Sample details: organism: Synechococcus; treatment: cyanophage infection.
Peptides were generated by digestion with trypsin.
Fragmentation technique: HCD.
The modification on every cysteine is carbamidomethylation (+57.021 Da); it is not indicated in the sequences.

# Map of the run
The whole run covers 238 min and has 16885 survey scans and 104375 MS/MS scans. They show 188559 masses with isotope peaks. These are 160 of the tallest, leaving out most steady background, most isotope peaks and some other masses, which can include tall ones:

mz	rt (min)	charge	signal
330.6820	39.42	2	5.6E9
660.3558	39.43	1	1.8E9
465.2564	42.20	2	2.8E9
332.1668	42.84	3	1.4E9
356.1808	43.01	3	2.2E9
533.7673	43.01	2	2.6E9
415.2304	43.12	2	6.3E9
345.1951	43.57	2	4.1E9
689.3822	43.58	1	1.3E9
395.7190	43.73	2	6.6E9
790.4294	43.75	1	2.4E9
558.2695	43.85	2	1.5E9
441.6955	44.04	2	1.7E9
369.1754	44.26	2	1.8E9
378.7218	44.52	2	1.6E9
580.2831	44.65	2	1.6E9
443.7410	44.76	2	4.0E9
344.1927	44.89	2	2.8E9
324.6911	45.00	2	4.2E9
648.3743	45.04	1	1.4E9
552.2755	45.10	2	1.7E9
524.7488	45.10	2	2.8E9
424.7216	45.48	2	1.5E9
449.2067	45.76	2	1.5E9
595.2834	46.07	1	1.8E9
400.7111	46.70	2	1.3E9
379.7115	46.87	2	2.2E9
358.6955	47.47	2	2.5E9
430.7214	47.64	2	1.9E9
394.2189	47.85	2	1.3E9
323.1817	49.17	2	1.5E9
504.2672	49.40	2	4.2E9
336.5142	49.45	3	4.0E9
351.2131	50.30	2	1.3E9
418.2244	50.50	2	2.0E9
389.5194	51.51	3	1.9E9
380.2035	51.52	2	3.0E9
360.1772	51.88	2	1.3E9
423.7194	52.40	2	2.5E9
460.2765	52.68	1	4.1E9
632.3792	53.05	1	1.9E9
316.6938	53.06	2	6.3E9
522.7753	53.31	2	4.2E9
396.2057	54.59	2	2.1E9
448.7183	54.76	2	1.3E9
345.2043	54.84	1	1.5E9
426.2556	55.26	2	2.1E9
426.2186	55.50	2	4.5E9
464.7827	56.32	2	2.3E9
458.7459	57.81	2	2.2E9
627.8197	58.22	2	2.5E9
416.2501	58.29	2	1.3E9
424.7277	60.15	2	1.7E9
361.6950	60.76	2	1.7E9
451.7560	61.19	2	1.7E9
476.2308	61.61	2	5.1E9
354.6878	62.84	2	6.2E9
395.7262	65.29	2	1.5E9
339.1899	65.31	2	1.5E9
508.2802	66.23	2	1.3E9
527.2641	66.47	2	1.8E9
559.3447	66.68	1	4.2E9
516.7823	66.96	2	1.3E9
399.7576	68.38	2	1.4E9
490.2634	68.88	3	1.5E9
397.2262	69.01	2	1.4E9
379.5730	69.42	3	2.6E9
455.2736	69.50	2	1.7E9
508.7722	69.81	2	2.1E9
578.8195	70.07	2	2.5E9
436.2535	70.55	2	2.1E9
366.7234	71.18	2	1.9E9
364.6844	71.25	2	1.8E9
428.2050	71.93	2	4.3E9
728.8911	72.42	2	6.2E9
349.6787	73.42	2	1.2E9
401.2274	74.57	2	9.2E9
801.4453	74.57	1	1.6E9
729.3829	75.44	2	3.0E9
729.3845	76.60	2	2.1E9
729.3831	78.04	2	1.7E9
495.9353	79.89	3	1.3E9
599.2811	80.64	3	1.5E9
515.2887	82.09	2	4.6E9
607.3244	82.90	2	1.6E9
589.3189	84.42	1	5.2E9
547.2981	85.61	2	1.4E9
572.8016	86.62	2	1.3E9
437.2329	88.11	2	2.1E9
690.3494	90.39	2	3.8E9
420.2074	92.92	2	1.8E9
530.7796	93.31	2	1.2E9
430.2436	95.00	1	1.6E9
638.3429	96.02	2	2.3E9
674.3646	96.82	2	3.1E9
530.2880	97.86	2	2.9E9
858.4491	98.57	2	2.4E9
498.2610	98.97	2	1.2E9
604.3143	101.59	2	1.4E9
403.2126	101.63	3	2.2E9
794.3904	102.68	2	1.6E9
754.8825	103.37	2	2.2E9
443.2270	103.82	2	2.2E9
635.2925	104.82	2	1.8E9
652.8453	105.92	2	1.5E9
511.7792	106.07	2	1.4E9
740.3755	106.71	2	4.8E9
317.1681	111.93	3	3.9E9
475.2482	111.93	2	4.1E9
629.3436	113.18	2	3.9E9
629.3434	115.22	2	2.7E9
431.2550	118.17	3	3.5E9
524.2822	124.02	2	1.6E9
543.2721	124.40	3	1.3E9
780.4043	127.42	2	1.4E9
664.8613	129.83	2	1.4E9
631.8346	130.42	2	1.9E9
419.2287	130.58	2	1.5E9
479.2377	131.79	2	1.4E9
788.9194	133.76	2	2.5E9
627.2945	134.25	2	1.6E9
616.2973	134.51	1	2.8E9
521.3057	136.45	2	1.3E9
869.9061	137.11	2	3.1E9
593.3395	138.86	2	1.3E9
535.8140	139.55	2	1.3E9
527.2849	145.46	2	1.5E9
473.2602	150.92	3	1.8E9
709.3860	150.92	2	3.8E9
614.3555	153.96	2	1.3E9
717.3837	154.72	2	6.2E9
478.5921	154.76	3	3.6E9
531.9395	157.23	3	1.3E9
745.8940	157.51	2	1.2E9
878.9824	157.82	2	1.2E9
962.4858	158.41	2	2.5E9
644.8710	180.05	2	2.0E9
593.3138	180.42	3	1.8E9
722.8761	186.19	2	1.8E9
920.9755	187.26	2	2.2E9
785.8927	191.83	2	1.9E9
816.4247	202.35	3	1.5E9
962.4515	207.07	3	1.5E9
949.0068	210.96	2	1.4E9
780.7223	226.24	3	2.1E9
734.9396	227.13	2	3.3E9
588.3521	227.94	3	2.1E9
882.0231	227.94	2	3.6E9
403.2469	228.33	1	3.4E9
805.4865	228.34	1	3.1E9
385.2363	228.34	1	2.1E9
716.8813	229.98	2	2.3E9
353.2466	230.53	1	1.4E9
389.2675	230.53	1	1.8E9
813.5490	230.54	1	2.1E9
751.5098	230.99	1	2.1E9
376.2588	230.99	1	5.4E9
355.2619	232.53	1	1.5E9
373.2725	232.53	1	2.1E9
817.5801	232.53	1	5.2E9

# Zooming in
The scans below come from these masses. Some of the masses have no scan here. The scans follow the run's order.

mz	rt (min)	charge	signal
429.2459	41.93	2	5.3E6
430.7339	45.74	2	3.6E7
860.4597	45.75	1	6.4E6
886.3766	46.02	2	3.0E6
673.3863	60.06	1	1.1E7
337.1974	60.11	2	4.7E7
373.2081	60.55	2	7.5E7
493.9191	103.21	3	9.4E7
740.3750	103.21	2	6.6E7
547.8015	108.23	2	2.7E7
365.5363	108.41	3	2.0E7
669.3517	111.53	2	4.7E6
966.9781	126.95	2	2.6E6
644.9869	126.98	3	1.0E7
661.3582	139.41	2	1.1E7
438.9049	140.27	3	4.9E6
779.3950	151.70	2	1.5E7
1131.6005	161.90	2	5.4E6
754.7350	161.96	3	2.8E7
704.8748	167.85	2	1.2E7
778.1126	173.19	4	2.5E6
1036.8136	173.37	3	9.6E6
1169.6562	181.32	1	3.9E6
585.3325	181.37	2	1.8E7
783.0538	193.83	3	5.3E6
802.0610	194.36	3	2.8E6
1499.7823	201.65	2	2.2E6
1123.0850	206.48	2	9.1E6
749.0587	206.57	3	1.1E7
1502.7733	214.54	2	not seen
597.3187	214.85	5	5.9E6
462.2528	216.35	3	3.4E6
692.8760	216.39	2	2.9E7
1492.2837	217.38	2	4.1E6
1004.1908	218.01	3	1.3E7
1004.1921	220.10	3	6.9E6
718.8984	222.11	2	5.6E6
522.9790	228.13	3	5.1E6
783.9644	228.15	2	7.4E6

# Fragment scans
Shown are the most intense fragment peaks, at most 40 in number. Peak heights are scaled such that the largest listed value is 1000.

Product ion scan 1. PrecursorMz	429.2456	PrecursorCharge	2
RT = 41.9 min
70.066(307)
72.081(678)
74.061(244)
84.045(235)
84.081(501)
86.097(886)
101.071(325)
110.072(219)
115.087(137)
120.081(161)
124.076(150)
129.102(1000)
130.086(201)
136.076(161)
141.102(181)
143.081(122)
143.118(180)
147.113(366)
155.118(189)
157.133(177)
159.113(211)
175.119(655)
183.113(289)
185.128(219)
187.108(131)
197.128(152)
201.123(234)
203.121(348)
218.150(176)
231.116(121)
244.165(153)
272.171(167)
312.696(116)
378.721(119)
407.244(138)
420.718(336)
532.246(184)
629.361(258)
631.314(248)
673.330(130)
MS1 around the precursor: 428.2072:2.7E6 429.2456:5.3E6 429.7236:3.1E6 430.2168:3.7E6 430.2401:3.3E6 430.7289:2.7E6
Putative IDs:
  TDQIKPR: good, 95%
Fragment matches:
| m/z | ion |
|---|---|
| 70.066 | imm P |
| 74.061 | a1 |
| 84.045 | imm Q-NH3 |
| 84.081 | imm K-NH3 |
| 86.097 | imm L/I |
| 101.071 | imm Q |
| 175.119 | y1 |
| 272.171 | y2 |
| 312.696 | y5-NH3 2+ |
| 378.721 | y6 2+ |

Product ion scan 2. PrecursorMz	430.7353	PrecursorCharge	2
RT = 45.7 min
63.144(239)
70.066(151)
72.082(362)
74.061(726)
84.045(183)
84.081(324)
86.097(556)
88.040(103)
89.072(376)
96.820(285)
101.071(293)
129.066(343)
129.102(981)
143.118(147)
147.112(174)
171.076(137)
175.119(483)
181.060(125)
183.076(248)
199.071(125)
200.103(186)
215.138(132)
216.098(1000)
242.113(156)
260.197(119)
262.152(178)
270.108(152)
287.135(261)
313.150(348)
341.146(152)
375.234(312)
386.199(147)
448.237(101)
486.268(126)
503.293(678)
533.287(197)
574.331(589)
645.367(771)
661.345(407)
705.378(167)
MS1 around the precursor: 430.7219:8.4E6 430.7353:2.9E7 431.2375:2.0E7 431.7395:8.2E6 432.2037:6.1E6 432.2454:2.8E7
Putative IDs:
  TNAAQLSR: good, 90%
Fragment matches:
| m/z | ion |
|---|---|
| 74.061 | a1 |
| 84.045 | imm Q-NH3 |
| 86.097 | imm L/I |
| 101.071 | imm Q |
| 175.119 | y1 |
| 199.071 | b2-NH3 |
| 200.103 | AQ internal |
| 216.098 | b2 |
| 262.152 | y2 |
| 270.108 | b3-NH3 |
| 287.135 | b3 |
| 341.146 | b4-NH3 |
| 375.234 | y3 |
| 486.268 | y4-NH3 |
| 503.293 | y4 |
| 574.331 | y5 |
| 645.367 | y6 |

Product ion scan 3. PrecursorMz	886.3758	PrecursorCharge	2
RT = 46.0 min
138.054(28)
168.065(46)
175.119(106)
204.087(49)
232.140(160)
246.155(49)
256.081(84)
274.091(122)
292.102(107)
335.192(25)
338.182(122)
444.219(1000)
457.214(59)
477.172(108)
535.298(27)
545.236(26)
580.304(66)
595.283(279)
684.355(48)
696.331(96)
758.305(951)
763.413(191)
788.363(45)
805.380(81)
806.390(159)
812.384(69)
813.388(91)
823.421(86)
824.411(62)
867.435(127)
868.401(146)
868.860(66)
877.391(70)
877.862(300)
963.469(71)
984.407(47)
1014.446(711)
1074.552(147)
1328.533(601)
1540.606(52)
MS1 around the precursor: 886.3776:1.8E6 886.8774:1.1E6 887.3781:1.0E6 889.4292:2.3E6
Putative IDs:
  NRGEGEDPEQTDPDRG: good, 90%
Fragment matches:
| m/z | ion |
|---|---|
| 232.140 | y2 |
| 444.219 | y4 |
| 457.214 | b4 |
| 758.305 | b7 |
| 877.862 | parent-NH3 2+ |
| 984.407 | b9 |
| 1014.446 | y9 |
| 1328.533 | b12 |
| 1540.606 | b14 |

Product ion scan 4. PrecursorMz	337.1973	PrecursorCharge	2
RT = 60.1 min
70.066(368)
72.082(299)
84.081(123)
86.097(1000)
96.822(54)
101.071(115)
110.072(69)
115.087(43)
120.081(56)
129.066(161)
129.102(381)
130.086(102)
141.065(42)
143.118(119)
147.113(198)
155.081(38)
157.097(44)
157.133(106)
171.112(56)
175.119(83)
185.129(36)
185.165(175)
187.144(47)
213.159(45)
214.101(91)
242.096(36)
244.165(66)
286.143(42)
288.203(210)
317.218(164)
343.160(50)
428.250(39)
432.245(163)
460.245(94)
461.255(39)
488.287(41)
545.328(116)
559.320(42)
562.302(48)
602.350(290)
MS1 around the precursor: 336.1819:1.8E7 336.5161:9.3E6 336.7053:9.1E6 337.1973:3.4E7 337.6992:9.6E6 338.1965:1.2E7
Putative IDs:
  AGVEGIK: good, 95%
Fragment matches:
| m/z | ion |
|---|---|
| 72.082 | imm V |
| 84.081 | imm K-NH3 |
| 86.097 | imm L/I |
| 101.071 | a2 |
| 129.066 | b2 |
| 129.102 | y1-H2O |
| 130.086 | y1-NH3 |
| 143.118 | GI-CO internal |
| 147.113 | y1 |
| 157.097 | GV internal |
| 171.112 | GI internal |
| 317.218 | y3 |
| 343.160 | GVEG internal |
| 428.250 | y4-H2O |
| 545.328 | y5 |
| 602.350 | y6 |

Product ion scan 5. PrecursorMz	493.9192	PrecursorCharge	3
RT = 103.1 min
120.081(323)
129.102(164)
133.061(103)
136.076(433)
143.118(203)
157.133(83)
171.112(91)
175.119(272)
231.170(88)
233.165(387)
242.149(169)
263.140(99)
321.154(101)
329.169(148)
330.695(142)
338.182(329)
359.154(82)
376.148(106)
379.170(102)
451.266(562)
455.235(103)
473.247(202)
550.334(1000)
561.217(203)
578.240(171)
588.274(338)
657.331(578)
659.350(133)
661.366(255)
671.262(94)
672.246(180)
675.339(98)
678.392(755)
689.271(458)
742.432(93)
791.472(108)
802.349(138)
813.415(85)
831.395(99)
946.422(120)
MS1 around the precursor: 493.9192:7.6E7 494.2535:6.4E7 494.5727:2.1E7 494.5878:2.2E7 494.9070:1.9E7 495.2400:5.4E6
Putative IDs:
  DKDSDQLQVIYR: firm, 99%
Fragment matches:
| m/z | ion |
|---|---|
| 136.076 | imm Y |
| 175.119 | y1 |
| 242.149 | QL internal |
| 321.154 | y2-NH3 |
| 338.182 | y2 |
| 359.154 | b3 |
| 451.266 | y3 |
| 550.334 | y4 |
| 561.217 | b5 |
| 661.366 | y5-NH3 |
| 671.262 | b6-H2O |
| 672.246 | b6-NH3 |
| 678.392 | y5 |
| 689.271 | b6 |
| 791.472 | y6 |
| 802.349 | b7 |

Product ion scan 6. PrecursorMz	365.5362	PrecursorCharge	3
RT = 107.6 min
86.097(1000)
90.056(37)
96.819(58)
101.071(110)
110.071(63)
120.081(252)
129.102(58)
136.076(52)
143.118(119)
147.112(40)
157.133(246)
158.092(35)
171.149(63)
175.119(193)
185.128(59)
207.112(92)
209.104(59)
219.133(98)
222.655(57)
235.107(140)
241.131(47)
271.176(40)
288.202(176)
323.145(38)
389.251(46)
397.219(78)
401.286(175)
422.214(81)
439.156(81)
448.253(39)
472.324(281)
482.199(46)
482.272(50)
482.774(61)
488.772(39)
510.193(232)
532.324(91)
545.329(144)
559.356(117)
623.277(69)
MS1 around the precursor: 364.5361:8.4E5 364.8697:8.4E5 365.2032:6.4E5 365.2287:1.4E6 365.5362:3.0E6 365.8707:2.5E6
Putative IDs:
  AHDDALAILR: firm, 99%
Fragment matches:
| m/z | ion |
|---|---|
| 86.097 | imm L/I |
| 110.071 | imm H |
| 157.133 | AL-CO internal |
| 158.092 | y1-NH3 |
| 175.119 | y1 |
| 185.128 | AL internal |
| 209.104 | b2 |
| 271.176 | y2-NH3 |
| 288.202 | y2 |
| 401.286 | y3 |
| 439.156 | b4 |
| 472.324 | y4 |
| 482.199 | a5 |
| 510.193 | b5 |
| 623.277 | b6 |

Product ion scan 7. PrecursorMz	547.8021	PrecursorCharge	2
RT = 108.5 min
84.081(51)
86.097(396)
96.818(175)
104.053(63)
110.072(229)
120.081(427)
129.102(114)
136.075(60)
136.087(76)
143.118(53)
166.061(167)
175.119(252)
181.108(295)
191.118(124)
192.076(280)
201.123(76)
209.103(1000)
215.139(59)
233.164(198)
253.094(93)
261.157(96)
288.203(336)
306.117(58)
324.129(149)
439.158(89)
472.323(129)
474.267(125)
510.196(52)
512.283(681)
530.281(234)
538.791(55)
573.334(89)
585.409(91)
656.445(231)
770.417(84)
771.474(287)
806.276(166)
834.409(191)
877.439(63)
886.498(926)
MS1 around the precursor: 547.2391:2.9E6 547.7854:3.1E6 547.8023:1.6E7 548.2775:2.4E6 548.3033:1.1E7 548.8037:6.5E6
The same neutral mass as scan 6, in a different charge state. The peaks in common include that scan's b2, b4, b5, y1, y2 and y4.
Putative IDs:
  AHDDALAILR: firm, 99%
Fragment matches:
| m/z | ion |
|---|---|
| 86.097 | imm L/I |
| 110.072 | imm H |
| 175.119 | y1 |
| 181.108 | a2 |
| 209.103 | b2 |
| 253.094 | HD internal |
| 288.203 | y2 |
| 306.117 | b3-H2O |
| 324.129 | b3 |
| 439.158 | b4 |
| 472.323 | y4 |
| 510.196 | b5 |
| 512.283 | y9 2+ |
| 538.791 | parent-H2O 2+ |
| 585.409 | y5 |
| 656.445 | y6 |
| 771.474 | y7 |
| 886.498 | y8 |

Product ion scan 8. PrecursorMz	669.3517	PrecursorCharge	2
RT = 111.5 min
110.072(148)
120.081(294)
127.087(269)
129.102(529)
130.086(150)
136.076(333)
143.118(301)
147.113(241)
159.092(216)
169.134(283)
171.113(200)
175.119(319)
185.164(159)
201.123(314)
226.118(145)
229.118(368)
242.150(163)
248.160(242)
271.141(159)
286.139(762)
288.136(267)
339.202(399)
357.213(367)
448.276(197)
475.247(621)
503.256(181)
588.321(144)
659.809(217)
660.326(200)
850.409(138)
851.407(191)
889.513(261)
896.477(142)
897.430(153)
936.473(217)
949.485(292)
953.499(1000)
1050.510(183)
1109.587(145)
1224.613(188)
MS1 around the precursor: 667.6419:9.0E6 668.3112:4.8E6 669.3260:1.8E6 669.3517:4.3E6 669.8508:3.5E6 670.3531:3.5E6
Putative IDs:
  IDGVGTM(ox)SLSITK: firm, 99%
Fragment matches:
| m/z | ion |
|---|---|
| 129.102 | y1-H2O |
| 130.086 | y1-NH3 |
| 147.113 | y1 |
| 201.123 | a2 |
| 229.118 | b2 |
| 248.160 | y2 |
| 286.139 | b3 |
| 448.276 | y4 |
| 896.477 | y8 |
| 936.473 | y9-NH3 |
| 953.499 | y9 |
| 1109.587 | y11 |
| 1224.613 | y12 |

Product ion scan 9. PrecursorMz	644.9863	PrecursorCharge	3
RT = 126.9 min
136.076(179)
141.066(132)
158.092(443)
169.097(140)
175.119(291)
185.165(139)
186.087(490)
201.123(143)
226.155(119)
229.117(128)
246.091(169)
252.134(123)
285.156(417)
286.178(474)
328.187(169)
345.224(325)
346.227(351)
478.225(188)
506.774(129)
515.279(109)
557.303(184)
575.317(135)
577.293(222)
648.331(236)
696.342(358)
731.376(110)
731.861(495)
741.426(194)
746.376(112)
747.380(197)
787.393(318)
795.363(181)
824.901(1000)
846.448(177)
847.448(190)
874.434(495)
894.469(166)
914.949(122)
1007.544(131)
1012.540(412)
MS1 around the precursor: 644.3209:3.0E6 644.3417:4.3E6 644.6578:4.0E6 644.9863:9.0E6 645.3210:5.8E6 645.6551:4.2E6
Putative IDs:
  NAVWAYDTPKPDAESIR: firm, 99%
Fragment matches:
| m/z | ion |
|---|---|
| 136.076 | imm Y |
| 158.092 | a2 |
| 175.119 | y1 |
| 186.087 | b2 |
| 201.123 | SI internal |
| 226.155 | PK internal |
| 285.156 | b3 |
| 506.774 | y9 2+ |
| 557.303 | y10 2+ |
| 575.317 | y5 |
| 696.342 | y12 2+ |
| 731.861 | y13 2+ |
| 787.393 | y7 |
| 824.901 | y14 2+ |
| 874.434 | y15 2+ |
| 1012.540 | y9 |

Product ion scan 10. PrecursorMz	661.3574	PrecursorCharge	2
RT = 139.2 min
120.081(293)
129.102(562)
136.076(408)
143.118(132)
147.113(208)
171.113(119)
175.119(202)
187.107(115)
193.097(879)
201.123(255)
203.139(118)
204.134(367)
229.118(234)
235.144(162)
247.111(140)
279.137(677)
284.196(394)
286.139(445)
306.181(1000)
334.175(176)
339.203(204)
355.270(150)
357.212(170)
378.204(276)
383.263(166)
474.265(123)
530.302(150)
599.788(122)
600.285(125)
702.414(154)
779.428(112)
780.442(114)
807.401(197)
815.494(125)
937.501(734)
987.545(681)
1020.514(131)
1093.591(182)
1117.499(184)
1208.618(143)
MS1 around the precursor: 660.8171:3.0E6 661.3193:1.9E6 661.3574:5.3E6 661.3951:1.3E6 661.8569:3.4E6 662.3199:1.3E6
Relative to scan 8, the neutral mass is about 15.99 Da lighter. Shared peaks include that scan's b2, b3 and y1. Moved by the same mass: that scan's y9 to 937.501, y11 to 1093.591, y12 to 1208.618.
Putative IDs:
  IDGVGTMSLSITK: firm, 99%
Fragment matches:
| m/z | ion |
|---|---|
| 129.102 | y1-H2O |
| 147.113 | y1 |
| 201.123 | a2 |
| 229.118 | b2 |
| 286.139 | b3 |
| 779.428 | y7 |
| 937.501 | y9 |
| 1093.591 | y11 |
| 1208.618 | y12 |

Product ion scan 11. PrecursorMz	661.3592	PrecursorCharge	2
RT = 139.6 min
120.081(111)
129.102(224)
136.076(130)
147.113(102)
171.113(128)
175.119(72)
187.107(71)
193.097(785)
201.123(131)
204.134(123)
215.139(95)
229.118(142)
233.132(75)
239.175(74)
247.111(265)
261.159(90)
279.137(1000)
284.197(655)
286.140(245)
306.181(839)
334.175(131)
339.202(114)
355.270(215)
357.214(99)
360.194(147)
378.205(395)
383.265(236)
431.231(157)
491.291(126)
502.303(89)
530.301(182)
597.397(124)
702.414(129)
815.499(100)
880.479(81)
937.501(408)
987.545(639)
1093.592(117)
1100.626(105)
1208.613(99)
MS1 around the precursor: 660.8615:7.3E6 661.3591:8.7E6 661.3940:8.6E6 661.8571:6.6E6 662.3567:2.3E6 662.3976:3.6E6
The same precursor as scan 10 and at about the same time. Shared peaks include scan 10's b2, b3, y1, y9, y11 and y12.
Putative IDs:
  IDGVGTMSLSITK: good, 85%
  something unlisted: speculative, 15%
Fragment matches:
| m/z | ion |
|---|---|
| 129.102 | y1-H2O |
| 147.113 | y1 |
| 201.123 | a2 |
| 229.118 | b2 |
| 286.140 | b3 |
| 880.479 | y8 |
| 937.501 | y9 |
| 1093.592 | y11 |
| 1208.613 | y12 |

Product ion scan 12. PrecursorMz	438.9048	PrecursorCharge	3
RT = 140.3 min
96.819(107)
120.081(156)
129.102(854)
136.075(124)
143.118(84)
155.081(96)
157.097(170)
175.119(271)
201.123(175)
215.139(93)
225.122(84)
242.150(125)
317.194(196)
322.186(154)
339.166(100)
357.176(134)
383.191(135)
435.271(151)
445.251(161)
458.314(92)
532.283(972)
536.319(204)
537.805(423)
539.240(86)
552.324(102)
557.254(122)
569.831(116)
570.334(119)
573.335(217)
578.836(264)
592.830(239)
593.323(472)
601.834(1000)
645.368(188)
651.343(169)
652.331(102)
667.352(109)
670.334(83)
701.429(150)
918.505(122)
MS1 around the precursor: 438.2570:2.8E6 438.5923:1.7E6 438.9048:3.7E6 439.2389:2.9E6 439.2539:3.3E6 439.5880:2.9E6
Putative IDs:
  EADLQLLSQAAR: firm, 99%
Fragment matches:
| m/z | ion |
|---|---|
| 175.119 | y1 |
| 317.194 | y3 |
| 357.176 | DLQ internal |
| 445.251 | y4 |
| 532.283 | y5 |
| 539.240 | b5-H2O |
| 557.254 | b5 |
| 593.323 | y11 2+ |
| 645.368 | y6 |
| 652.331 | b6-H2O |
| 670.334 | b6 |
Probable second peptide in the scan: IQRPGLDTLFR, 3+, precursor 439.25. Ions: b2 242.150, y2 322.186, y3 435.271, y4 536.319, b5 552.324, y5 651.343, y8 918.505

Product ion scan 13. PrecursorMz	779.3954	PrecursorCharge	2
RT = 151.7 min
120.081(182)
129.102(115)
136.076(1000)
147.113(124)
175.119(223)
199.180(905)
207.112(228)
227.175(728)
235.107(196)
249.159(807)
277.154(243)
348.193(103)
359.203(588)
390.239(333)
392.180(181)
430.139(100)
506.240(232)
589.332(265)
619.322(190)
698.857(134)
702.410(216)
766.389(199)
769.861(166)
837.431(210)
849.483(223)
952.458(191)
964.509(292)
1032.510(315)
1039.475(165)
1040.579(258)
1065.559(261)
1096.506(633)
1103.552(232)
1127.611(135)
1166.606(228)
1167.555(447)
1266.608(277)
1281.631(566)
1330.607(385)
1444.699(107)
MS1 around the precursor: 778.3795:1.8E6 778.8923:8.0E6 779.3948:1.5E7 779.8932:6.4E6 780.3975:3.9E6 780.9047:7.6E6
Putative IDs:
  IYDTTDFINQSIK: firm, 99%
Fragment matches:
| m/z | ion |
|---|---|
| 120.081 | imm F |
| 129.102 | y1-H2O |
| 136.076 | imm Y |
| 147.113 | y1 |
| 249.159 | a2 |
| 277.154 | b2 |
| 392.180 | b3 |
| 589.332 | y5 |
| 702.410 | y6 |
| 849.483 | y7 |
| 964.509 | y8 |
| 1065.559 | y9 |
| 1166.606 | y10 |
| 1281.631 | y11 |
| 1444.699 | y12 |
Probable second peptide in the scan: LIYAGSDAFLM(ox)PSR, 2+, precursor 778.89. Ions: y1 175.119, b2 227.175, y3 359.203, b3 390.239, y4 506.240, y5 619.322, y6 766.389, y7 837.431, y8 952.458, y10 1096.506, y12 1330.607

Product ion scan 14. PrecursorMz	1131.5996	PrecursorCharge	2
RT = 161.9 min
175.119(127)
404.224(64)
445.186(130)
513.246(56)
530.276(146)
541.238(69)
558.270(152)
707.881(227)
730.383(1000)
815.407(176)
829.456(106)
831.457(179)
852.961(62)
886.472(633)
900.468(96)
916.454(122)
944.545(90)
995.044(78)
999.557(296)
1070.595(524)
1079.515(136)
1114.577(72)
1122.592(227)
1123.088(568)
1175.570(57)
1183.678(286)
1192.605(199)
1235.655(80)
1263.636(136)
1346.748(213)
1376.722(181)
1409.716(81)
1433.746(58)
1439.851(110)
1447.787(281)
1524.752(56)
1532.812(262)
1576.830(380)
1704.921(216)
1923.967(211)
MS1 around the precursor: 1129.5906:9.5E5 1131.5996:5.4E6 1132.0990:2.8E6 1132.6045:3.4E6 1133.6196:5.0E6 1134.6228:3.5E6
Putative IDs:
  CLNGLKETYIALGVPTQSAAR: firm, 99%
Fragment matches:
| m/z | ion |
|---|---|
| 175.119 | y1 |
| 404.224 | y4 |
| 445.186 | b4 |
| 530.276 | a5 |
| 541.238 | b5-NH3 |
| 558.270 | b5 |
| 730.383 | y7 |
| 815.407 | b7 |
| 829.456 | y8 |
| 852.961 | y16 2+ |
| 886.472 | y9 |
| 916.454 | b8 |
| 995.044 | y19 2+ |
| 999.557 | y10 |
| 1070.595 | y11 |
| 1079.515 | b9 |
| 1122.592 | parent-H2O 2+ |
| 1123.088 | parent-NH3 2+ |
| 1175.570 | b10-NH3 |
| 1183.678 | y12 |
| 1192.605 | b10 |
| 1263.636 | b11 |
| 1346.748 | y13 |
| 1376.722 | b12 |
| 1433.746 | b13 |
| 1447.787 | y14 |
| 1532.812 | b14 |
| 1576.830 | y15 |
| 1704.921 | y16 |

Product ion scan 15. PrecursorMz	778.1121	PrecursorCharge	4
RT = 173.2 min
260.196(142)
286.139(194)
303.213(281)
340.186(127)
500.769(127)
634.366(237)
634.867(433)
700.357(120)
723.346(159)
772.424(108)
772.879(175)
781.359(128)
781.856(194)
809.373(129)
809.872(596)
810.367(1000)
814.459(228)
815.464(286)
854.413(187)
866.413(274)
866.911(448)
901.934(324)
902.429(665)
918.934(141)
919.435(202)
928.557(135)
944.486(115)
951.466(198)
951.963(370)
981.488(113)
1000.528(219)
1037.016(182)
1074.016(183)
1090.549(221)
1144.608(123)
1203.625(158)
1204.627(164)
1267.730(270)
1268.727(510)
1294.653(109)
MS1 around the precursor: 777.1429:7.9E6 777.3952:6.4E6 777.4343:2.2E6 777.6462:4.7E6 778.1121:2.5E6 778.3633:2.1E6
Putative IDs:
  DVSMQVAACPNVEYVSTDDIPDEIRER as its M+1 isotope: tentative, 60%
  something unlisted: tentative, 40%
Fragment matches:
| m/z | ion |
|---|---|
| 723.346 | y12 2+ |
| 772.879 | y13 2+ |
| 854.413 | y14 2+ |
| 918.934 | y15 2+ |
| 919.435 | y15 2+ iso1 |
| 1074.016 | y18 2+ |

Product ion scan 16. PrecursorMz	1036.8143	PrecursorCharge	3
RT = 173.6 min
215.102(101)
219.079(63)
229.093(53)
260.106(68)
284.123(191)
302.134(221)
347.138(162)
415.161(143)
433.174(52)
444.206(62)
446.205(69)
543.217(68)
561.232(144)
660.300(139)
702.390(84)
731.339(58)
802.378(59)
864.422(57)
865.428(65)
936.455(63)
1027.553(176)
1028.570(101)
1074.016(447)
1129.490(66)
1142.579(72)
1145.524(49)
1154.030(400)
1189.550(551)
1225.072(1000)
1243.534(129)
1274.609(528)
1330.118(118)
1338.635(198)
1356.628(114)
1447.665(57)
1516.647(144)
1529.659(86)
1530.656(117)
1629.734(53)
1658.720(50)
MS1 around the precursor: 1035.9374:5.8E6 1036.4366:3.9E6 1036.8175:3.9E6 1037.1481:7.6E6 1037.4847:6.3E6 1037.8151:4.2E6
Putative IDs:
  DVSMQVAACPNVEYVSTDDIPDEIRER: good, 90%
Fragment matches:
| m/z | ion |
|---|---|
| 215.102 | b2 |
| 219.079 | SM internal |
| 260.106 | MQ internal |
| 284.123 | b3-H2O |
| 302.134 | b3 |
| 347.138 | SMQ internal |
| 415.161 | b4-H2O |
| 433.174 | b4 |
| 446.205 | VSMQ internal |
| 543.217 | b5-H2O |
| 561.232 | b5 |
| 660.300 | b6 |
| 702.390 | y5 |
| 731.339 | b7 |
| 802.378 | b8 |
| 1027.553 | y8 |
| 1074.016 | y18 2+ |
| 1142.579 | y9 |
| 1145.524 | y19-NH3 2+ |
| 1154.030 | y19 2+ |
| 1189.550 | y20 2+ |
| 1225.072 | y21 2+ |
| 1274.609 | y22 2+ |
| 1330.118 | y23-NH3 2+ |
| 1338.635 | y23 2+ |
| 1447.665 | y25 2+ |

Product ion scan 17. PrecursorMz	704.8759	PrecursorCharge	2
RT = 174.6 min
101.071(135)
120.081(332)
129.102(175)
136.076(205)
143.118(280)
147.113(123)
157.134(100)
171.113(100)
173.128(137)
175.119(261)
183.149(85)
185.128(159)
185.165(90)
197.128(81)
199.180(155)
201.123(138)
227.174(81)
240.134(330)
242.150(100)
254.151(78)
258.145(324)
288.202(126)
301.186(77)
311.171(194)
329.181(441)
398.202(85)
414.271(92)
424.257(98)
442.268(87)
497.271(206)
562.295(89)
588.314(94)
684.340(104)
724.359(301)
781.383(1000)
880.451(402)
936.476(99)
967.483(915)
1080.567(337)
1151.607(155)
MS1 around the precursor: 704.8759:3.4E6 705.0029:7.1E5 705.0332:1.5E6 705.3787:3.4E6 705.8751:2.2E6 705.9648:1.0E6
Putative IDs:
  GSIALSVGGSYELR: firm, 99%
Fragment matches:
| m/z | ion |
|---|---|
| 136.076 | imm Y |
| 157.134 | IA-CO internal |
| 173.128 | SI-CO internal |
| 175.119 | y1 |
| 185.128 | IA internal |
| 201.123 | SI internal |
| 240.134 | b3-H2O |
| 258.145 | b3 |
| 288.202 | y2 |
| 301.186 | a4 |
| 311.171 | b4-H2O |
| 329.181 | b4 |
| 414.271 | a5 |
| 424.257 | b5-H2O |
| 442.268 | b5 |
| 562.295 | y4-H2O |
| 724.359 | y6 |
| 781.383 | y7 |
| 880.451 | y8 |
| 967.483 | y9 |
| 1080.567 | y10 |
| 1151.607 | y11 |

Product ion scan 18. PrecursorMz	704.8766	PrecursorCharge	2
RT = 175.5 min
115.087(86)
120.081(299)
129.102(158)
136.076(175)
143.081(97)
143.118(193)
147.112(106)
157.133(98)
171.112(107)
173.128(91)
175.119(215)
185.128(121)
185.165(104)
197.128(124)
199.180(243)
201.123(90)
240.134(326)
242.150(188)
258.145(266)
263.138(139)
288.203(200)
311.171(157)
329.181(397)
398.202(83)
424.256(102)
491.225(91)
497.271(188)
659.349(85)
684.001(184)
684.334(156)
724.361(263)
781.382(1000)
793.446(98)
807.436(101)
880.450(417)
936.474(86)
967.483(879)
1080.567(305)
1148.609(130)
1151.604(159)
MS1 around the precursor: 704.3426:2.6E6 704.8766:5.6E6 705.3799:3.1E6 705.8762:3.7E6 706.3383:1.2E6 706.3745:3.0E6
Same precursor as scan 17. Shared peaks include scan 17's y1, y2, y6, y7, y8, y9, y10 and y11.
Putative IDs:
  GSIALSVGGSYELR: firm, 99%
Fragment matches:
| m/z | ion |
|---|---|
| 136.076 | imm Y |
| 157.133 | IA-CO internal |
| 173.128 | SI-CO internal |
| 175.119 | y1 |
| 185.128 | IA internal |
| 201.123 | SI internal |
| 240.134 | b3-H2O |
| 258.145 | b3 |
| 288.203 | y2 |
| 311.171 | b4-H2O |
| 329.181 | b4 |
| 424.256 | b5-H2O |
| 724.361 | y6 |
| 781.382 | y7 |
| 880.450 | y8 |
| 967.483 | y9 |
| 1080.567 | y10 |
| 1151.604 | y11 |

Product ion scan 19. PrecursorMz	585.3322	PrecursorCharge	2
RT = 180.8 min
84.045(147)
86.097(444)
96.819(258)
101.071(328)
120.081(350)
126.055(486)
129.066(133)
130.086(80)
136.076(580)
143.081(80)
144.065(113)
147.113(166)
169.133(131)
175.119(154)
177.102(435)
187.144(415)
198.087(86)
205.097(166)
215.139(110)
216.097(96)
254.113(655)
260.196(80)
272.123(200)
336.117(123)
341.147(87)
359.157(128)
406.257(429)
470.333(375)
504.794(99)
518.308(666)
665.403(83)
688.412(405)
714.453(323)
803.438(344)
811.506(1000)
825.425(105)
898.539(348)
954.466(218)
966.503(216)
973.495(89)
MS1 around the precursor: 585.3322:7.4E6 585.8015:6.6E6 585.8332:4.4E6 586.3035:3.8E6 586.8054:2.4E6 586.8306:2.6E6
Putative IDs:
  (ac)-TQSPPFPLLK: firm, 99%
Fragment matches:
| m/z | ion |
|---|---|
| 84.045 | imm Q-NH3 |
| 86.097 | imm L/I |
| 101.071 | imm Q |
| 120.081 | imm F |
| 130.086 | y1-NH3 |
| 144.065 | b1 |
| 147.113 | y1 |
| 198.087 | QS-H2O internal |
| 216.097 | QS internal |
| 254.113 | b2-H2O |
| 260.196 | y2 |
| 272.123 | b2 |
| 341.147 | b3-H2O |
| 359.157 | b3 |
| 406.257 | y7 2+ |
| 470.333 | y4 |
| 504.794 | y9-H2O 2+ |
| 665.403 | PPFPLL internal |
| 714.453 | y6 |
| 811.506 | y7 |
| 898.539 | y8 |
Probable second peptide in the scan: GFYDGLPFVR, 2+, precursor 585.80. Ions: y1 175.119, b2 205.097, y4 518.308, y6 688.412, y7 803.438, y8 966.503

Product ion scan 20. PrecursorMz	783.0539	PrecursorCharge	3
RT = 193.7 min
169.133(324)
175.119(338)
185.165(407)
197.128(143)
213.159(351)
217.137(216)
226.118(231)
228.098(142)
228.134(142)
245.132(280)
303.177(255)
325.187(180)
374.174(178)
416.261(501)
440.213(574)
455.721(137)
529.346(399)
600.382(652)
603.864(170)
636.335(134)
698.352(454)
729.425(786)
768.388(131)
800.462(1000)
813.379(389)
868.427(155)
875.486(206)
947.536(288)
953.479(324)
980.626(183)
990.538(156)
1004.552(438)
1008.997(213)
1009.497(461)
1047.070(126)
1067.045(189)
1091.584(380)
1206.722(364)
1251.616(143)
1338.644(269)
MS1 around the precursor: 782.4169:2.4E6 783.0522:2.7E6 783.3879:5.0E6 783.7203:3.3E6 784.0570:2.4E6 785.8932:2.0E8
Putative IDs:
  LMEPQVDPVSCSGFAEAIIQR: firm, 99%
Fragment matches:
| m/z | ion |
|---|---|
| 169.133 | PV-CO internal |
| 175.119 | y1 |
| 197.128 | PV internal |
| 217.137 | a2 |
| 226.118 | PQ internal |
| 228.134 | QV internal |
| 245.132 | b2 |
| 303.177 | y2 |
| 325.187 | PQV internal |
| 374.174 | b3 |
| 416.261 | y3 |
| 440.213 | PQVD internal |
| 529.346 | y4 |
| 600.382 | y5 |
| 636.335 | PQVDPV internal |
| 698.352 | b6 |
| 729.425 | y6 |
| 800.462 | y7 |
| 813.379 | b7 |
| 947.536 | y8 |
| 1004.552 | y9 |
| 1009.497 | b9 |
| 1091.584 | y10 |
| 1251.616 | y11 |
| 1338.644 | y12 |

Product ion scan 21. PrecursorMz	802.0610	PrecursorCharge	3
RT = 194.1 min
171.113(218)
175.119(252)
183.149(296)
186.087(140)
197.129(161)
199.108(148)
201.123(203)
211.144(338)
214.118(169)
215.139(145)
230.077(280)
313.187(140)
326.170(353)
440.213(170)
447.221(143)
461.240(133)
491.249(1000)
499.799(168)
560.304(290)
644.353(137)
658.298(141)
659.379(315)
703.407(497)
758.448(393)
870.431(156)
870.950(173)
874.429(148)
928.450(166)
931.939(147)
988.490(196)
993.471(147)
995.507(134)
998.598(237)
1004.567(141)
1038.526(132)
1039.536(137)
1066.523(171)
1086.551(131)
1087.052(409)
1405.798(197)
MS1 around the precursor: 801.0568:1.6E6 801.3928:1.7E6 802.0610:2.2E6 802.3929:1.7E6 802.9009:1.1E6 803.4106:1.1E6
Putative IDs: no confident match

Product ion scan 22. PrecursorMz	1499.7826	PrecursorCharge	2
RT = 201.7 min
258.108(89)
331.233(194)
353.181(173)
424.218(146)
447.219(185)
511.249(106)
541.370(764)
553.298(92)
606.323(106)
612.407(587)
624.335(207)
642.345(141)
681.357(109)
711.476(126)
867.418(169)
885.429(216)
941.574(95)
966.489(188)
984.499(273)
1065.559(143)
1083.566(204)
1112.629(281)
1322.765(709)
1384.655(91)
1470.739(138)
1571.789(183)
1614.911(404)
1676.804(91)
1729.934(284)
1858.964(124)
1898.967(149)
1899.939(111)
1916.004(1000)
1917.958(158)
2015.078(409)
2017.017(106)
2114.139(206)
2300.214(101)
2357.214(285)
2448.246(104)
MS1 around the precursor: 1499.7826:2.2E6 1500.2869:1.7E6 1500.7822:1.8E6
Putative IDs: no confident match

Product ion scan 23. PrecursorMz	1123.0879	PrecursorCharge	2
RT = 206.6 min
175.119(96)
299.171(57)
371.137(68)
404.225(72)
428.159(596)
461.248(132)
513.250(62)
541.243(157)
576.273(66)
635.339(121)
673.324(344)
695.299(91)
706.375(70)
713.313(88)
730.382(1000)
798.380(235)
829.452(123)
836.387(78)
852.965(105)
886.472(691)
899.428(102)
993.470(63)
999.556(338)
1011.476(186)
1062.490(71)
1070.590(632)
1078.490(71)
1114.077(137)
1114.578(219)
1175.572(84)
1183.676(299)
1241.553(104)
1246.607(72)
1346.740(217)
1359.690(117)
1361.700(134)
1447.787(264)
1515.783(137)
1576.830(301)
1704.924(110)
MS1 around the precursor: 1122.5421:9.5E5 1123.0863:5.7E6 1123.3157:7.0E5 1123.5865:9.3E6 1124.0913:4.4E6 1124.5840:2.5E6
Relative to scan 14, the neutral mass is about 17.02 Da lighter. Recurring here: scan 14's y10, y11, y12, y13, y14, y15, y16 and y16 2+. Moved by the same mass: that scan's b4 to 428.159, b5 to 541.243, b7 to 798.380, b8 to 899.428, b9 to 1062.490.
Putative IDs:
  CLN(-nh3)GLKETYIALGVPTQSAAR: fair, 75%
  something unlisted: speculative, 25%
Fragment matches:
| m/z | ion |
|---|---|
| 175.119 | y1 |
| 371.137 | b3 |
| 404.225 | y4 |
| 428.159 | b4 |
| 513.250 | a5 |
| 541.243 | b5 |
| 730.382 | y7 |
| 798.380 | b7 |
| 829.452 | y8 |
| 852.965 | y16 2+ |
| 886.472 | y9 |
| 899.428 | b8 |
| 999.556 | y10 |
| 1062.490 | b9 |
| 1070.590 | y11 |
| 1114.077 | parent-H2O 2+ |
| 1114.578 | parent-NH3 2+ |
| 1175.572 | b10 |
| 1183.676 | y12 |
| 1246.607 | b11 |
| 1346.740 | y13 |
| 1359.690 | b12 |
| 1447.787 | y14 |
| 1515.783 | b14 |
| 1576.830 | y15 |
| 1704.924 | y16 |

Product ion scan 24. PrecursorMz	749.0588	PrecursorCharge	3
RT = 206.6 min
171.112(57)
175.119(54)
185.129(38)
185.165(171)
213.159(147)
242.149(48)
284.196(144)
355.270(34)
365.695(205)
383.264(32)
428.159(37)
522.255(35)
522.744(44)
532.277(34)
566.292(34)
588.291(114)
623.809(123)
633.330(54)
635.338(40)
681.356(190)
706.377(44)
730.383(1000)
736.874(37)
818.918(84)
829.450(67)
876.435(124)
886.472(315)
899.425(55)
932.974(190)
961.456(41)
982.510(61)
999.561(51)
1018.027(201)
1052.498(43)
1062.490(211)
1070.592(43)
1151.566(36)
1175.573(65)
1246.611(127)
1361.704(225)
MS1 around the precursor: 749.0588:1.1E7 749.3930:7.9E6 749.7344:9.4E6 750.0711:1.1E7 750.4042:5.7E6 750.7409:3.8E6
Compared with scan 14, this peptide measures about 17.03 Da lighter. Recurring here: scan 14's y1, y7, y8, y9, y10 and y11. Moved by the same mass: that scan's b4 to 428.159, b8 to 899.425, b9 to 1062.490, b10 to 1175.573, b11 to 1246.611.
Putative IDs:
  CLN(-nh3)GLKETYIALGVPTQSAAR: fair, 70%
  something unlisted: speculative, 30%
Fragment matches:
| m/z | ion |
|---|---|
| 171.112 | GL internal |
| 175.119 | y1 |
| 185.129 | IA internal |
| 242.149 | ALG internal |
| 365.695 | y7 2+ |
| 428.159 | b4 |
| 522.255 | KETY internal |
| 522.744 | b9-H2O 2+ |
| 532.277 | y5 |
| 588.291 | b10 2+ |
| 623.809 | b11 2+ |
| 633.330 | y6 |
| 730.383 | y7 |
| 829.450 | y8 |
| 886.472 | y9 |
| 899.425 | b8 |
| 999.561 | y10 |
| 1062.490 | b9 |
| 1070.592 | y11 |
| 1175.573 | b10 |
| 1246.611 | b11 |

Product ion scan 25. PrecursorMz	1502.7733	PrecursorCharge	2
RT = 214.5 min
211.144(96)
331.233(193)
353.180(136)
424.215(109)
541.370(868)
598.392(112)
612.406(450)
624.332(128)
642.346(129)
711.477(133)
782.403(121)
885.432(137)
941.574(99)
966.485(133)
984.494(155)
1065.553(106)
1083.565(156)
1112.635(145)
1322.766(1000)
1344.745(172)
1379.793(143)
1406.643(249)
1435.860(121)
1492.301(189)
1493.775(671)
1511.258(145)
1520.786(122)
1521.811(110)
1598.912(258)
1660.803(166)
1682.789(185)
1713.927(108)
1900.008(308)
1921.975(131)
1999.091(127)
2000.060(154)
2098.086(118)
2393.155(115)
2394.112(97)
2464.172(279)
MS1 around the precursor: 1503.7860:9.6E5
Putative IDs:
  EQLASLGGEVVGEDYLPLGNTEVAPIIAK, carrying a sodium ion in place of a proton (+21.982 Da) at an undetermined site: good, 90%
Fragment matches:
| m/z | ion |
|---|---|
| 211.144 | LP internal |
| 331.233 | y3 |
| 353.180 | b3-H2O |
| 424.215 | b4-H2O |
| 541.370 | y5 |
| 612.406 | y6 |
| 624.332 | b6-H2O |
| 642.346 | b6 |
| 711.477 | y7 |
| 885.432 | b9 |
| 941.574 | y9 |
| 966.485 | b10-H2O |
| 984.494 | b10 |
| 1065.553 | b11-H2O |
| 1083.565 | b11 |
| 1112.635 | y11 |
| 1322.766 | y13 |
| 1406.643 | b14 |
| 1435.860 | y14 |
| 1493.775 | parent-H2O 2+ |
| 1598.912 | y15 |
| 1682.789 | b16 |
| 1713.927 | y16 |
| 1921.975 | y18 |
| 2393.155 | b23 |
| 2464.172 | b24 |

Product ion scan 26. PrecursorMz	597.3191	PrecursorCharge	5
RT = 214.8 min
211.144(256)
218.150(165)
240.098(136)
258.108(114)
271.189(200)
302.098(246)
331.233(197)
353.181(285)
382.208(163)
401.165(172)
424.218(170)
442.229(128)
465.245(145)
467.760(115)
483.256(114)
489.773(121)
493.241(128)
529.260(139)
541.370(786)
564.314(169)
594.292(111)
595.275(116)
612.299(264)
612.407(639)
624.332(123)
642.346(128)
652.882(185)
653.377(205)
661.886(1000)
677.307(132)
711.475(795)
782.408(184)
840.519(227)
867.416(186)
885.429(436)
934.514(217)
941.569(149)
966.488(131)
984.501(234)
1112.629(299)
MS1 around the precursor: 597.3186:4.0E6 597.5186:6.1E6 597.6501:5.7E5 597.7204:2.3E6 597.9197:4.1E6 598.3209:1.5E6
Relative to scan 25, the neutral mass is about 21.97 Da lighter. Recurring here: that scan's b9, b10, y3, y5, y6, y7, y9 and y11.
Putative IDs:
  EQLASLGGEVVGEDYLPLGNTEVAPIIAK: firm, 99%
Fragment matches:
| m/z | ion |
|---|---|
| 211.144 | LP internal |
| 218.150 | y2 |
| 240.098 | b2-H2O |
| 258.108 | b2 |
| 271.189 | y5 2+ |
| 302.098 | GED internal |
| 331.233 | y3 |
| 353.181 | b3-H2O |
| 382.208 | PLGN internal |
| 401.165 | VGED internal |
| 424.218 | b4-H2O |
| 442.229 | b4 |
| 483.256 | PLGNT internal |
| 529.260 | b5 |
| 541.370 | y5 |
| 612.299 | PLGNTE internal |
| 612.407 | y6 |
| 624.332 | b6-H2O |
| 642.346 | b6 |
| 652.882 | y13-H2O 2+ |
| 653.377 | y13-NH3 2+ |
| 661.886 | y13 2+ |
| 711.475 | y7 |
| 840.519 | y8 |
| 867.416 | b9-H2O |
| 885.429 | b9 |
| 941.569 | y9 |
| 966.488 | b10-H2O |
| 984.501 | b10 |
| 1112.629 | y11 |

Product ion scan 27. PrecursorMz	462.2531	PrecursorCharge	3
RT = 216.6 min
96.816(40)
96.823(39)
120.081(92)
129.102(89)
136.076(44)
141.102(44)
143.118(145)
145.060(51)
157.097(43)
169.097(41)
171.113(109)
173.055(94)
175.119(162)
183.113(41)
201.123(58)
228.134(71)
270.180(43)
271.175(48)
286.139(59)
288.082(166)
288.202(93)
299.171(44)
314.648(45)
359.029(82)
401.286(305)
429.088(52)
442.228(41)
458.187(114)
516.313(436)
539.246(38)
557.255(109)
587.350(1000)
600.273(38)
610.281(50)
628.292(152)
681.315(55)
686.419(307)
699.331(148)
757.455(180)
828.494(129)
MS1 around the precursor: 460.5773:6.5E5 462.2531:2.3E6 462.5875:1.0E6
Putative IDs:
  DGDLGVAAVADLLR: firm, 99%
Fragment matches:
| m/z | ion |
|---|---|
| 129.102 | GV-CO internal |
| 143.118 | LG-CO internal |
| 145.060 | a2 |
| 157.097 | GV internal |
| 171.113 | LG internal |
| 173.055 | b2 |
| 175.119 | y1 |
| 228.134 | GVA internal |
| 270.180 | LGV internal |
| 271.175 | y2-NH3 |
| 286.139 | GDL internal |
| 288.082 | b3 |
| 288.202 | y2 |
| 299.171 | GVAA internal |
| 401.286 | y3 |
| 458.187 | b5 |
| 516.313 | y4 |
| 539.246 | b6-H2O |
| 557.255 | b6 |
| 587.350 | y5 |
| 610.281 | b7-H2O |
| 628.292 | b7 |
| 681.315 | b8-H2O |
| 686.419 | y6 |
| 699.331 | b8 |
| 757.455 | y7 |
| 828.494 | y8 |

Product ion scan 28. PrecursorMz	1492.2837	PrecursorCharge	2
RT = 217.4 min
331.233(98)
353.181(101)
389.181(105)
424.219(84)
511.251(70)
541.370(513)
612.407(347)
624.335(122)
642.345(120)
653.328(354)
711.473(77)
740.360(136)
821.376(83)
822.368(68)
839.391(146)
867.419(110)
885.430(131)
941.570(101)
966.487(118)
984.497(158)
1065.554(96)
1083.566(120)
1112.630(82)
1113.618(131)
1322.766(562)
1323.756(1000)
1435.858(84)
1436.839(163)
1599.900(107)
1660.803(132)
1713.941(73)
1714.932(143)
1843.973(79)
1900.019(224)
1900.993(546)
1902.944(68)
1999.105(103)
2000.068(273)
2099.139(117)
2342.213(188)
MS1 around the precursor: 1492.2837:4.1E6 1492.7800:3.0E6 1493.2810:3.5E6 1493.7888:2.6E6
Against scan 26, this peptide measures about 0.99 Da heavier. Recurring here: scan 26's b6, b9, b10, y3, y5, y6, y7 and y9. Shifted by that mass: scan 26's y11 to 1113.618.
Putative IDs:
  EQLASLGGEVVGEDYLPLGN(deam)TEVAPIIAK: good, 95%
Fragment matches:
| m/z | ion |
|---|---|
| 331.233 | y3 |
| 353.181 | b3-H2O |
| 424.219 | b4-H2O |
| 511.251 | b5-H2O |
| 541.370 | y5 |
| 612.407 | y6 |
| 624.335 | b6-H2O |
| 642.345 | b6 |
| 711.473 | y7 |
| 867.419 | b9-H2O |
| 885.430 | b9 |
| 941.570 | y9 |
| 966.487 | b10-H2O |
| 984.497 | b10 |
| 1065.554 | b11-H2O |
| 1083.566 | b11 |
| 1113.618 | y11 |
| 1323.756 | y13 |
| 1436.839 | y14 |
| 1599.900 | y15 |
| 1660.803 | b16 |
| 1714.932 | y16 |
| 1843.973 | y17 |
| 1900.993 | y18 |
| 2000.068 | y19 |
| 2099.139 | y20 |
| 2342.213 | y23 |

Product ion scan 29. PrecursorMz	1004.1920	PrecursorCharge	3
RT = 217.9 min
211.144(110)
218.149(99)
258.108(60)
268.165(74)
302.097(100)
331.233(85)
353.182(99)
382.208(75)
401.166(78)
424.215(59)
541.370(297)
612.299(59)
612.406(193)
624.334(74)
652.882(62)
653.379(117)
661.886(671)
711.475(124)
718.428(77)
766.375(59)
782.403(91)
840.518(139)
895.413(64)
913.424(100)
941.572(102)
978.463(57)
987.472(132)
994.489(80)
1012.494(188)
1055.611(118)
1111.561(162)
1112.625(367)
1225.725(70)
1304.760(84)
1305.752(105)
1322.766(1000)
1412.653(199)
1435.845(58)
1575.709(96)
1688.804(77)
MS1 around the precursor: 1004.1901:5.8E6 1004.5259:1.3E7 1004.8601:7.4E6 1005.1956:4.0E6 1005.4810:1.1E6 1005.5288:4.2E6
Against scan 26, this peptide measures about 28.00 Da heavier. The peaks in common include that scan's y3, y5, y6, y7, y8, y9, y11 and y13 2+. Moved by the same mass: that scan's b9 to 913.424, b10 to 1012.494.
Putative IDs:
  EQLAS(fo)LGGEVVGEDYLPLGNTEVAPIIAK: tentative, 55%
  something unlisted: tentative, 45%
Fragment matches:
| m/z | ion |
|---|---|
| 211.144 | LP internal |
| 218.149 | y2 |
| 258.108 | b2 |
| 268.165 | PLG internal |
| 302.097 | GED internal |
| 331.233 | y3 |
| 353.182 | b3-H2O |
| 382.208 | PLGN internal |
| 401.166 | VGED internal |
| 424.215 | b4-H2O |
| 541.370 | y5 |
| 612.299 | PLGNTE internal |
| 612.406 | y6 |
| 652.882 | y13-H2O 2+ |
| 653.379 | y13-NH3 2+ |
| 661.886 | y13 2+ |
| 711.475 | y7 |
| 718.428 | y14 2+ |
| 766.375 | b8-H2O |
| 840.518 | y8 |
| 895.413 | b9-H2O |
| 913.424 | b9 |
| 941.572 | y9 |
| 994.489 | b10-H2O |
| 1012.494 | b10 |
| 1055.611 | y10 |
| 1111.561 | b11 |
| 1112.625 | y11 |
| 1304.760 | y13-H2O |
| 1305.752 | y13-H2O iso1 |
| 1322.766 | y13 |
| 1412.653 | b14 |
| 1435.845 | y14 |
| 1575.709 | b15 |
| 1688.804 | b16 |

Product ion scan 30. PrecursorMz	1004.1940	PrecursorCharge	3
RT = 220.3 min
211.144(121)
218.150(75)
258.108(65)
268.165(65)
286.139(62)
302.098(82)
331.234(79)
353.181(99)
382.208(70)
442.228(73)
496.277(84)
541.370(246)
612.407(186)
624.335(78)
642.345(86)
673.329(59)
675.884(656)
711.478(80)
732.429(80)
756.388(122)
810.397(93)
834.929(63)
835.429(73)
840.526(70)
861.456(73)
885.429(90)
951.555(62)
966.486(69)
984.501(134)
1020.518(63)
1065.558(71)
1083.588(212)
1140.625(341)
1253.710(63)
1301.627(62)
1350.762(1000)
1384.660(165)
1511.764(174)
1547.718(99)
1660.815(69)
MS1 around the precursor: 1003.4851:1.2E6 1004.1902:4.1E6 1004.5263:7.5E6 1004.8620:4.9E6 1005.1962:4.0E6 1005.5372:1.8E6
Relative to scan 26, the neutral mass is about 28.00 Da heavier. The peaks in common include that scan's b9, b10, y2, y3, y5, y6, y7 and y8. Shifted by that mass, divided by the ion's charge: that scan's y11 to 1140.625, y13 2+ to 675.884.
Putative IDs:
  EQLASLGGEVVGEDYLPLGNT(fo)EVAPIIAK: good, 90%
Fragment matches:
| m/z | ion |
|---|---|
| 211.144 | LP internal |
| 218.150 | y2 |
| 258.108 | b2 |
| 268.165 | PLG internal |
| 286.139 | GEV internal |
| 302.098 | GED internal |
| 331.234 | y3 |
| 353.181 | b3-H2O |
| 382.208 | PLGN internal |
| 442.228 | b4 |
| 541.370 | y5 |
| 612.407 | y6 |
| 624.335 | b6-H2O |
| 642.345 | b6 |
| 675.884 | y13 2+ |
| 711.478 | y7 |
| 732.429 | y14 2+ |
| 756.388 | b8 |
| 840.526 | y8 |
| 885.429 | b9 |
| 951.555 | y9-H2O |
| 966.486 | b10-H2O |
| 984.501 | b10 |
| 1065.558 | b11-H2O |
| 1140.625 | y11 |
| 1253.710 | y12 |
| 1350.762 | y13 |
| 1384.660 | b14 |
| 1547.718 | b15 |
| 1660.815 | b16 |

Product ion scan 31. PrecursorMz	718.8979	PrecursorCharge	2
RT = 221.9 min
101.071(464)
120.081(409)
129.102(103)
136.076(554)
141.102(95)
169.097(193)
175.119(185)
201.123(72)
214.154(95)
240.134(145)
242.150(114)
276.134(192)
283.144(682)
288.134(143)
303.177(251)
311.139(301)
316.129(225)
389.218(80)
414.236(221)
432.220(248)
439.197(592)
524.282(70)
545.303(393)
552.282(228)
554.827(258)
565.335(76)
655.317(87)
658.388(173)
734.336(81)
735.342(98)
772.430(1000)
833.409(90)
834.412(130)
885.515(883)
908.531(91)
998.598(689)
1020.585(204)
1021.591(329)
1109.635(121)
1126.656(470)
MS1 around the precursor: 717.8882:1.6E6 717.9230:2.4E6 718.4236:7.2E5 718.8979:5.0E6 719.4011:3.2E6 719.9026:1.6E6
Putative IDs:
  YFQLINILEQR: firm, 99%
Fragment matches:
| m/z | ion |
|---|---|
| 101.071 | imm Q |
| 120.081 | imm F |
| 136.076 | imm Y |
| 175.119 | y1 |
| 214.154 | QL-CO internal |
| 242.150 | QL internal |
| 276.134 | FQ internal |
| 283.144 | a2 |
| 303.177 | y2 |
| 311.139 | b2 |
| 389.218 | FQL internal |
| 432.220 | y3 |
| 439.197 | b3 |
| 545.303 | y4 |
| 552.282 | b4 |
| 554.827 | y9-H2O 2+ |
| 658.388 | y5 |
| 772.430 | y6 |
| 885.515 | y7 |
| 998.598 | y8 |
| 1109.635 | y9-NH3 |
| 1126.656 | y9 |

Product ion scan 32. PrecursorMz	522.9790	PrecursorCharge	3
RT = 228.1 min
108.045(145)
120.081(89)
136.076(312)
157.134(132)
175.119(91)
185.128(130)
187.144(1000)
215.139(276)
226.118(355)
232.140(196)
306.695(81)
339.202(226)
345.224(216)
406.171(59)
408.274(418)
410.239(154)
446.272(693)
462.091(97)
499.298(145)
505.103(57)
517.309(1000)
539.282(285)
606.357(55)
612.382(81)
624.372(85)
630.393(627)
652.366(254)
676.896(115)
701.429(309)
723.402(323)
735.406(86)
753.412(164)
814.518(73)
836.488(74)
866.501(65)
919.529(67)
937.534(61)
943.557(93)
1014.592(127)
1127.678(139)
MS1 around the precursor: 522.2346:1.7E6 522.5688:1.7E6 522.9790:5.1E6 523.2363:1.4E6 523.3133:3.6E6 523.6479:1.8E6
Putative IDs:
  TLPQLAELALATLGR: firm, 99%
Fragment matches:
| m/z | ion |
|---|---|
| 157.134 | LA-CO internal |
| 175.119 | y1 |
| 185.128 | LA internal |
| 187.144 | a2 |
| 215.139 | b2 |
| 226.118 | PQ internal |
| 232.140 | y2 |
| 306.695 | y6-H2O 2+ |
| 339.202 | LPQ internal |
| 345.224 | y3 |
| 410.239 | PQLA internal |
| 446.272 | y4 |
| 499.298 | y5-H2O |
| 517.309 | y5 |
| 539.282 | PQLAE internal |
| 606.357 | b6-H2O |
| 612.382 | y6-H2O |
| 624.372 | b6 |
| 630.393 | y6 |
| 652.366 | PQLAEL internal |
| 676.896 | y13 2+ |
| 701.429 | y7 |
| 735.406 | b7-H2O |
| 753.412 | b7 |
| 814.518 | y8 |
| 866.501 | b8 |
| 919.529 | b9-H2O |
| 937.534 | b9 |
| 943.557 | y9 |
| 1014.592 | y10 |
| 1127.678 | y11 |

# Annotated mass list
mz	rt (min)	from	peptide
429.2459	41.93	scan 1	TDQIKPR
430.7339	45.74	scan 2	TNAAQLSR
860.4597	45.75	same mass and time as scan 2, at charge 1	TNAAQLSR
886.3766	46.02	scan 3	NRGEGEDPEQTDPDRG
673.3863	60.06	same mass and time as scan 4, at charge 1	AGVEGIK
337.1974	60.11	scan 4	AGVEGIK
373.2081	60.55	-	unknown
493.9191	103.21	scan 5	DKDSDQLQVIYR
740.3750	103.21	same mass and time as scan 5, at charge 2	DKDSDQLQVIYR
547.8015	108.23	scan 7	AHDDALAILR
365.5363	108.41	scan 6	AHDDALAILR
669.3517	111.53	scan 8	IDGVGTM(ox)SLSITK
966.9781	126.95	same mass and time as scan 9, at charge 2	NAVWAYDTPKPDAESIR
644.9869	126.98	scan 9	NAVWAYDTPKPDAESIR
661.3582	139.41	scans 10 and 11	IDGVGTMSLSITK
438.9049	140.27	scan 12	EADLQLLSQAAR
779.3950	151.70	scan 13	IYDTTDFINQSIK
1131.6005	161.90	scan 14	CLNGLKETYIALGVPTQSAAR
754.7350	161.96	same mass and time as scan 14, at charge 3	CLNGLKETYIALGVPTQSAAR
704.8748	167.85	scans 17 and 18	GSIALSVGGSYELR
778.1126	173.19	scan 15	DVSMQVAACPNVEYVSTDDIPDEIRER as its M+1 isotope (uncertain)
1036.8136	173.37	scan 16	DVSMQVAACPNVEYVSTDDIPDEIRER
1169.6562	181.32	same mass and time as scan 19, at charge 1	(ac)-TQSPPFPLLK
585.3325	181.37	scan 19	(ac)-TQSPPFPLLK
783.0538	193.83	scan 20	LMEPQVDPVSCSGFAEAIIQR
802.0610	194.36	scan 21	unknown
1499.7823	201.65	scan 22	unknown
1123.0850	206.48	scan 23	CLN(-nh3)GLKETYIALGVPTQSAAR (uncertain)
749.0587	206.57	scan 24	CLN(-nh3)GLKETYIALGVPTQSAAR (uncertain)
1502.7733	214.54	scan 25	EQLASLGGEVVGEDYLPLGNTEVAPIIAK, carrying a sodium ion in place of a proton (+21.982 Da) at an undetermined site
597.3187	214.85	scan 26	EQLASLGGEVVGEDYLPLGNTEVAPIIAK
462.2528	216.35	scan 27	DGDLGVAAVADLLR
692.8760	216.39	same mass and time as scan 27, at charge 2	DGDLGVAAVADLLR
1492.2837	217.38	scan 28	EQLASLGGEVVGEDYLPLGN(deam)TEVAPIIAK
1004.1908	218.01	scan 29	EQLAS(fo)LGGEVVGEDYLPLGNTEVAPIIAK (uncertain)
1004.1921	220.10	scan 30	EQLASLGGEVVGEDYLPLGNT(fo)EVAPIIAK
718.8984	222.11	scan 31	YFQLINILEQR
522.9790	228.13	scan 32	TLPQLAELALATLGR
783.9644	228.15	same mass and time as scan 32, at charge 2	TLPQLAELALATLGR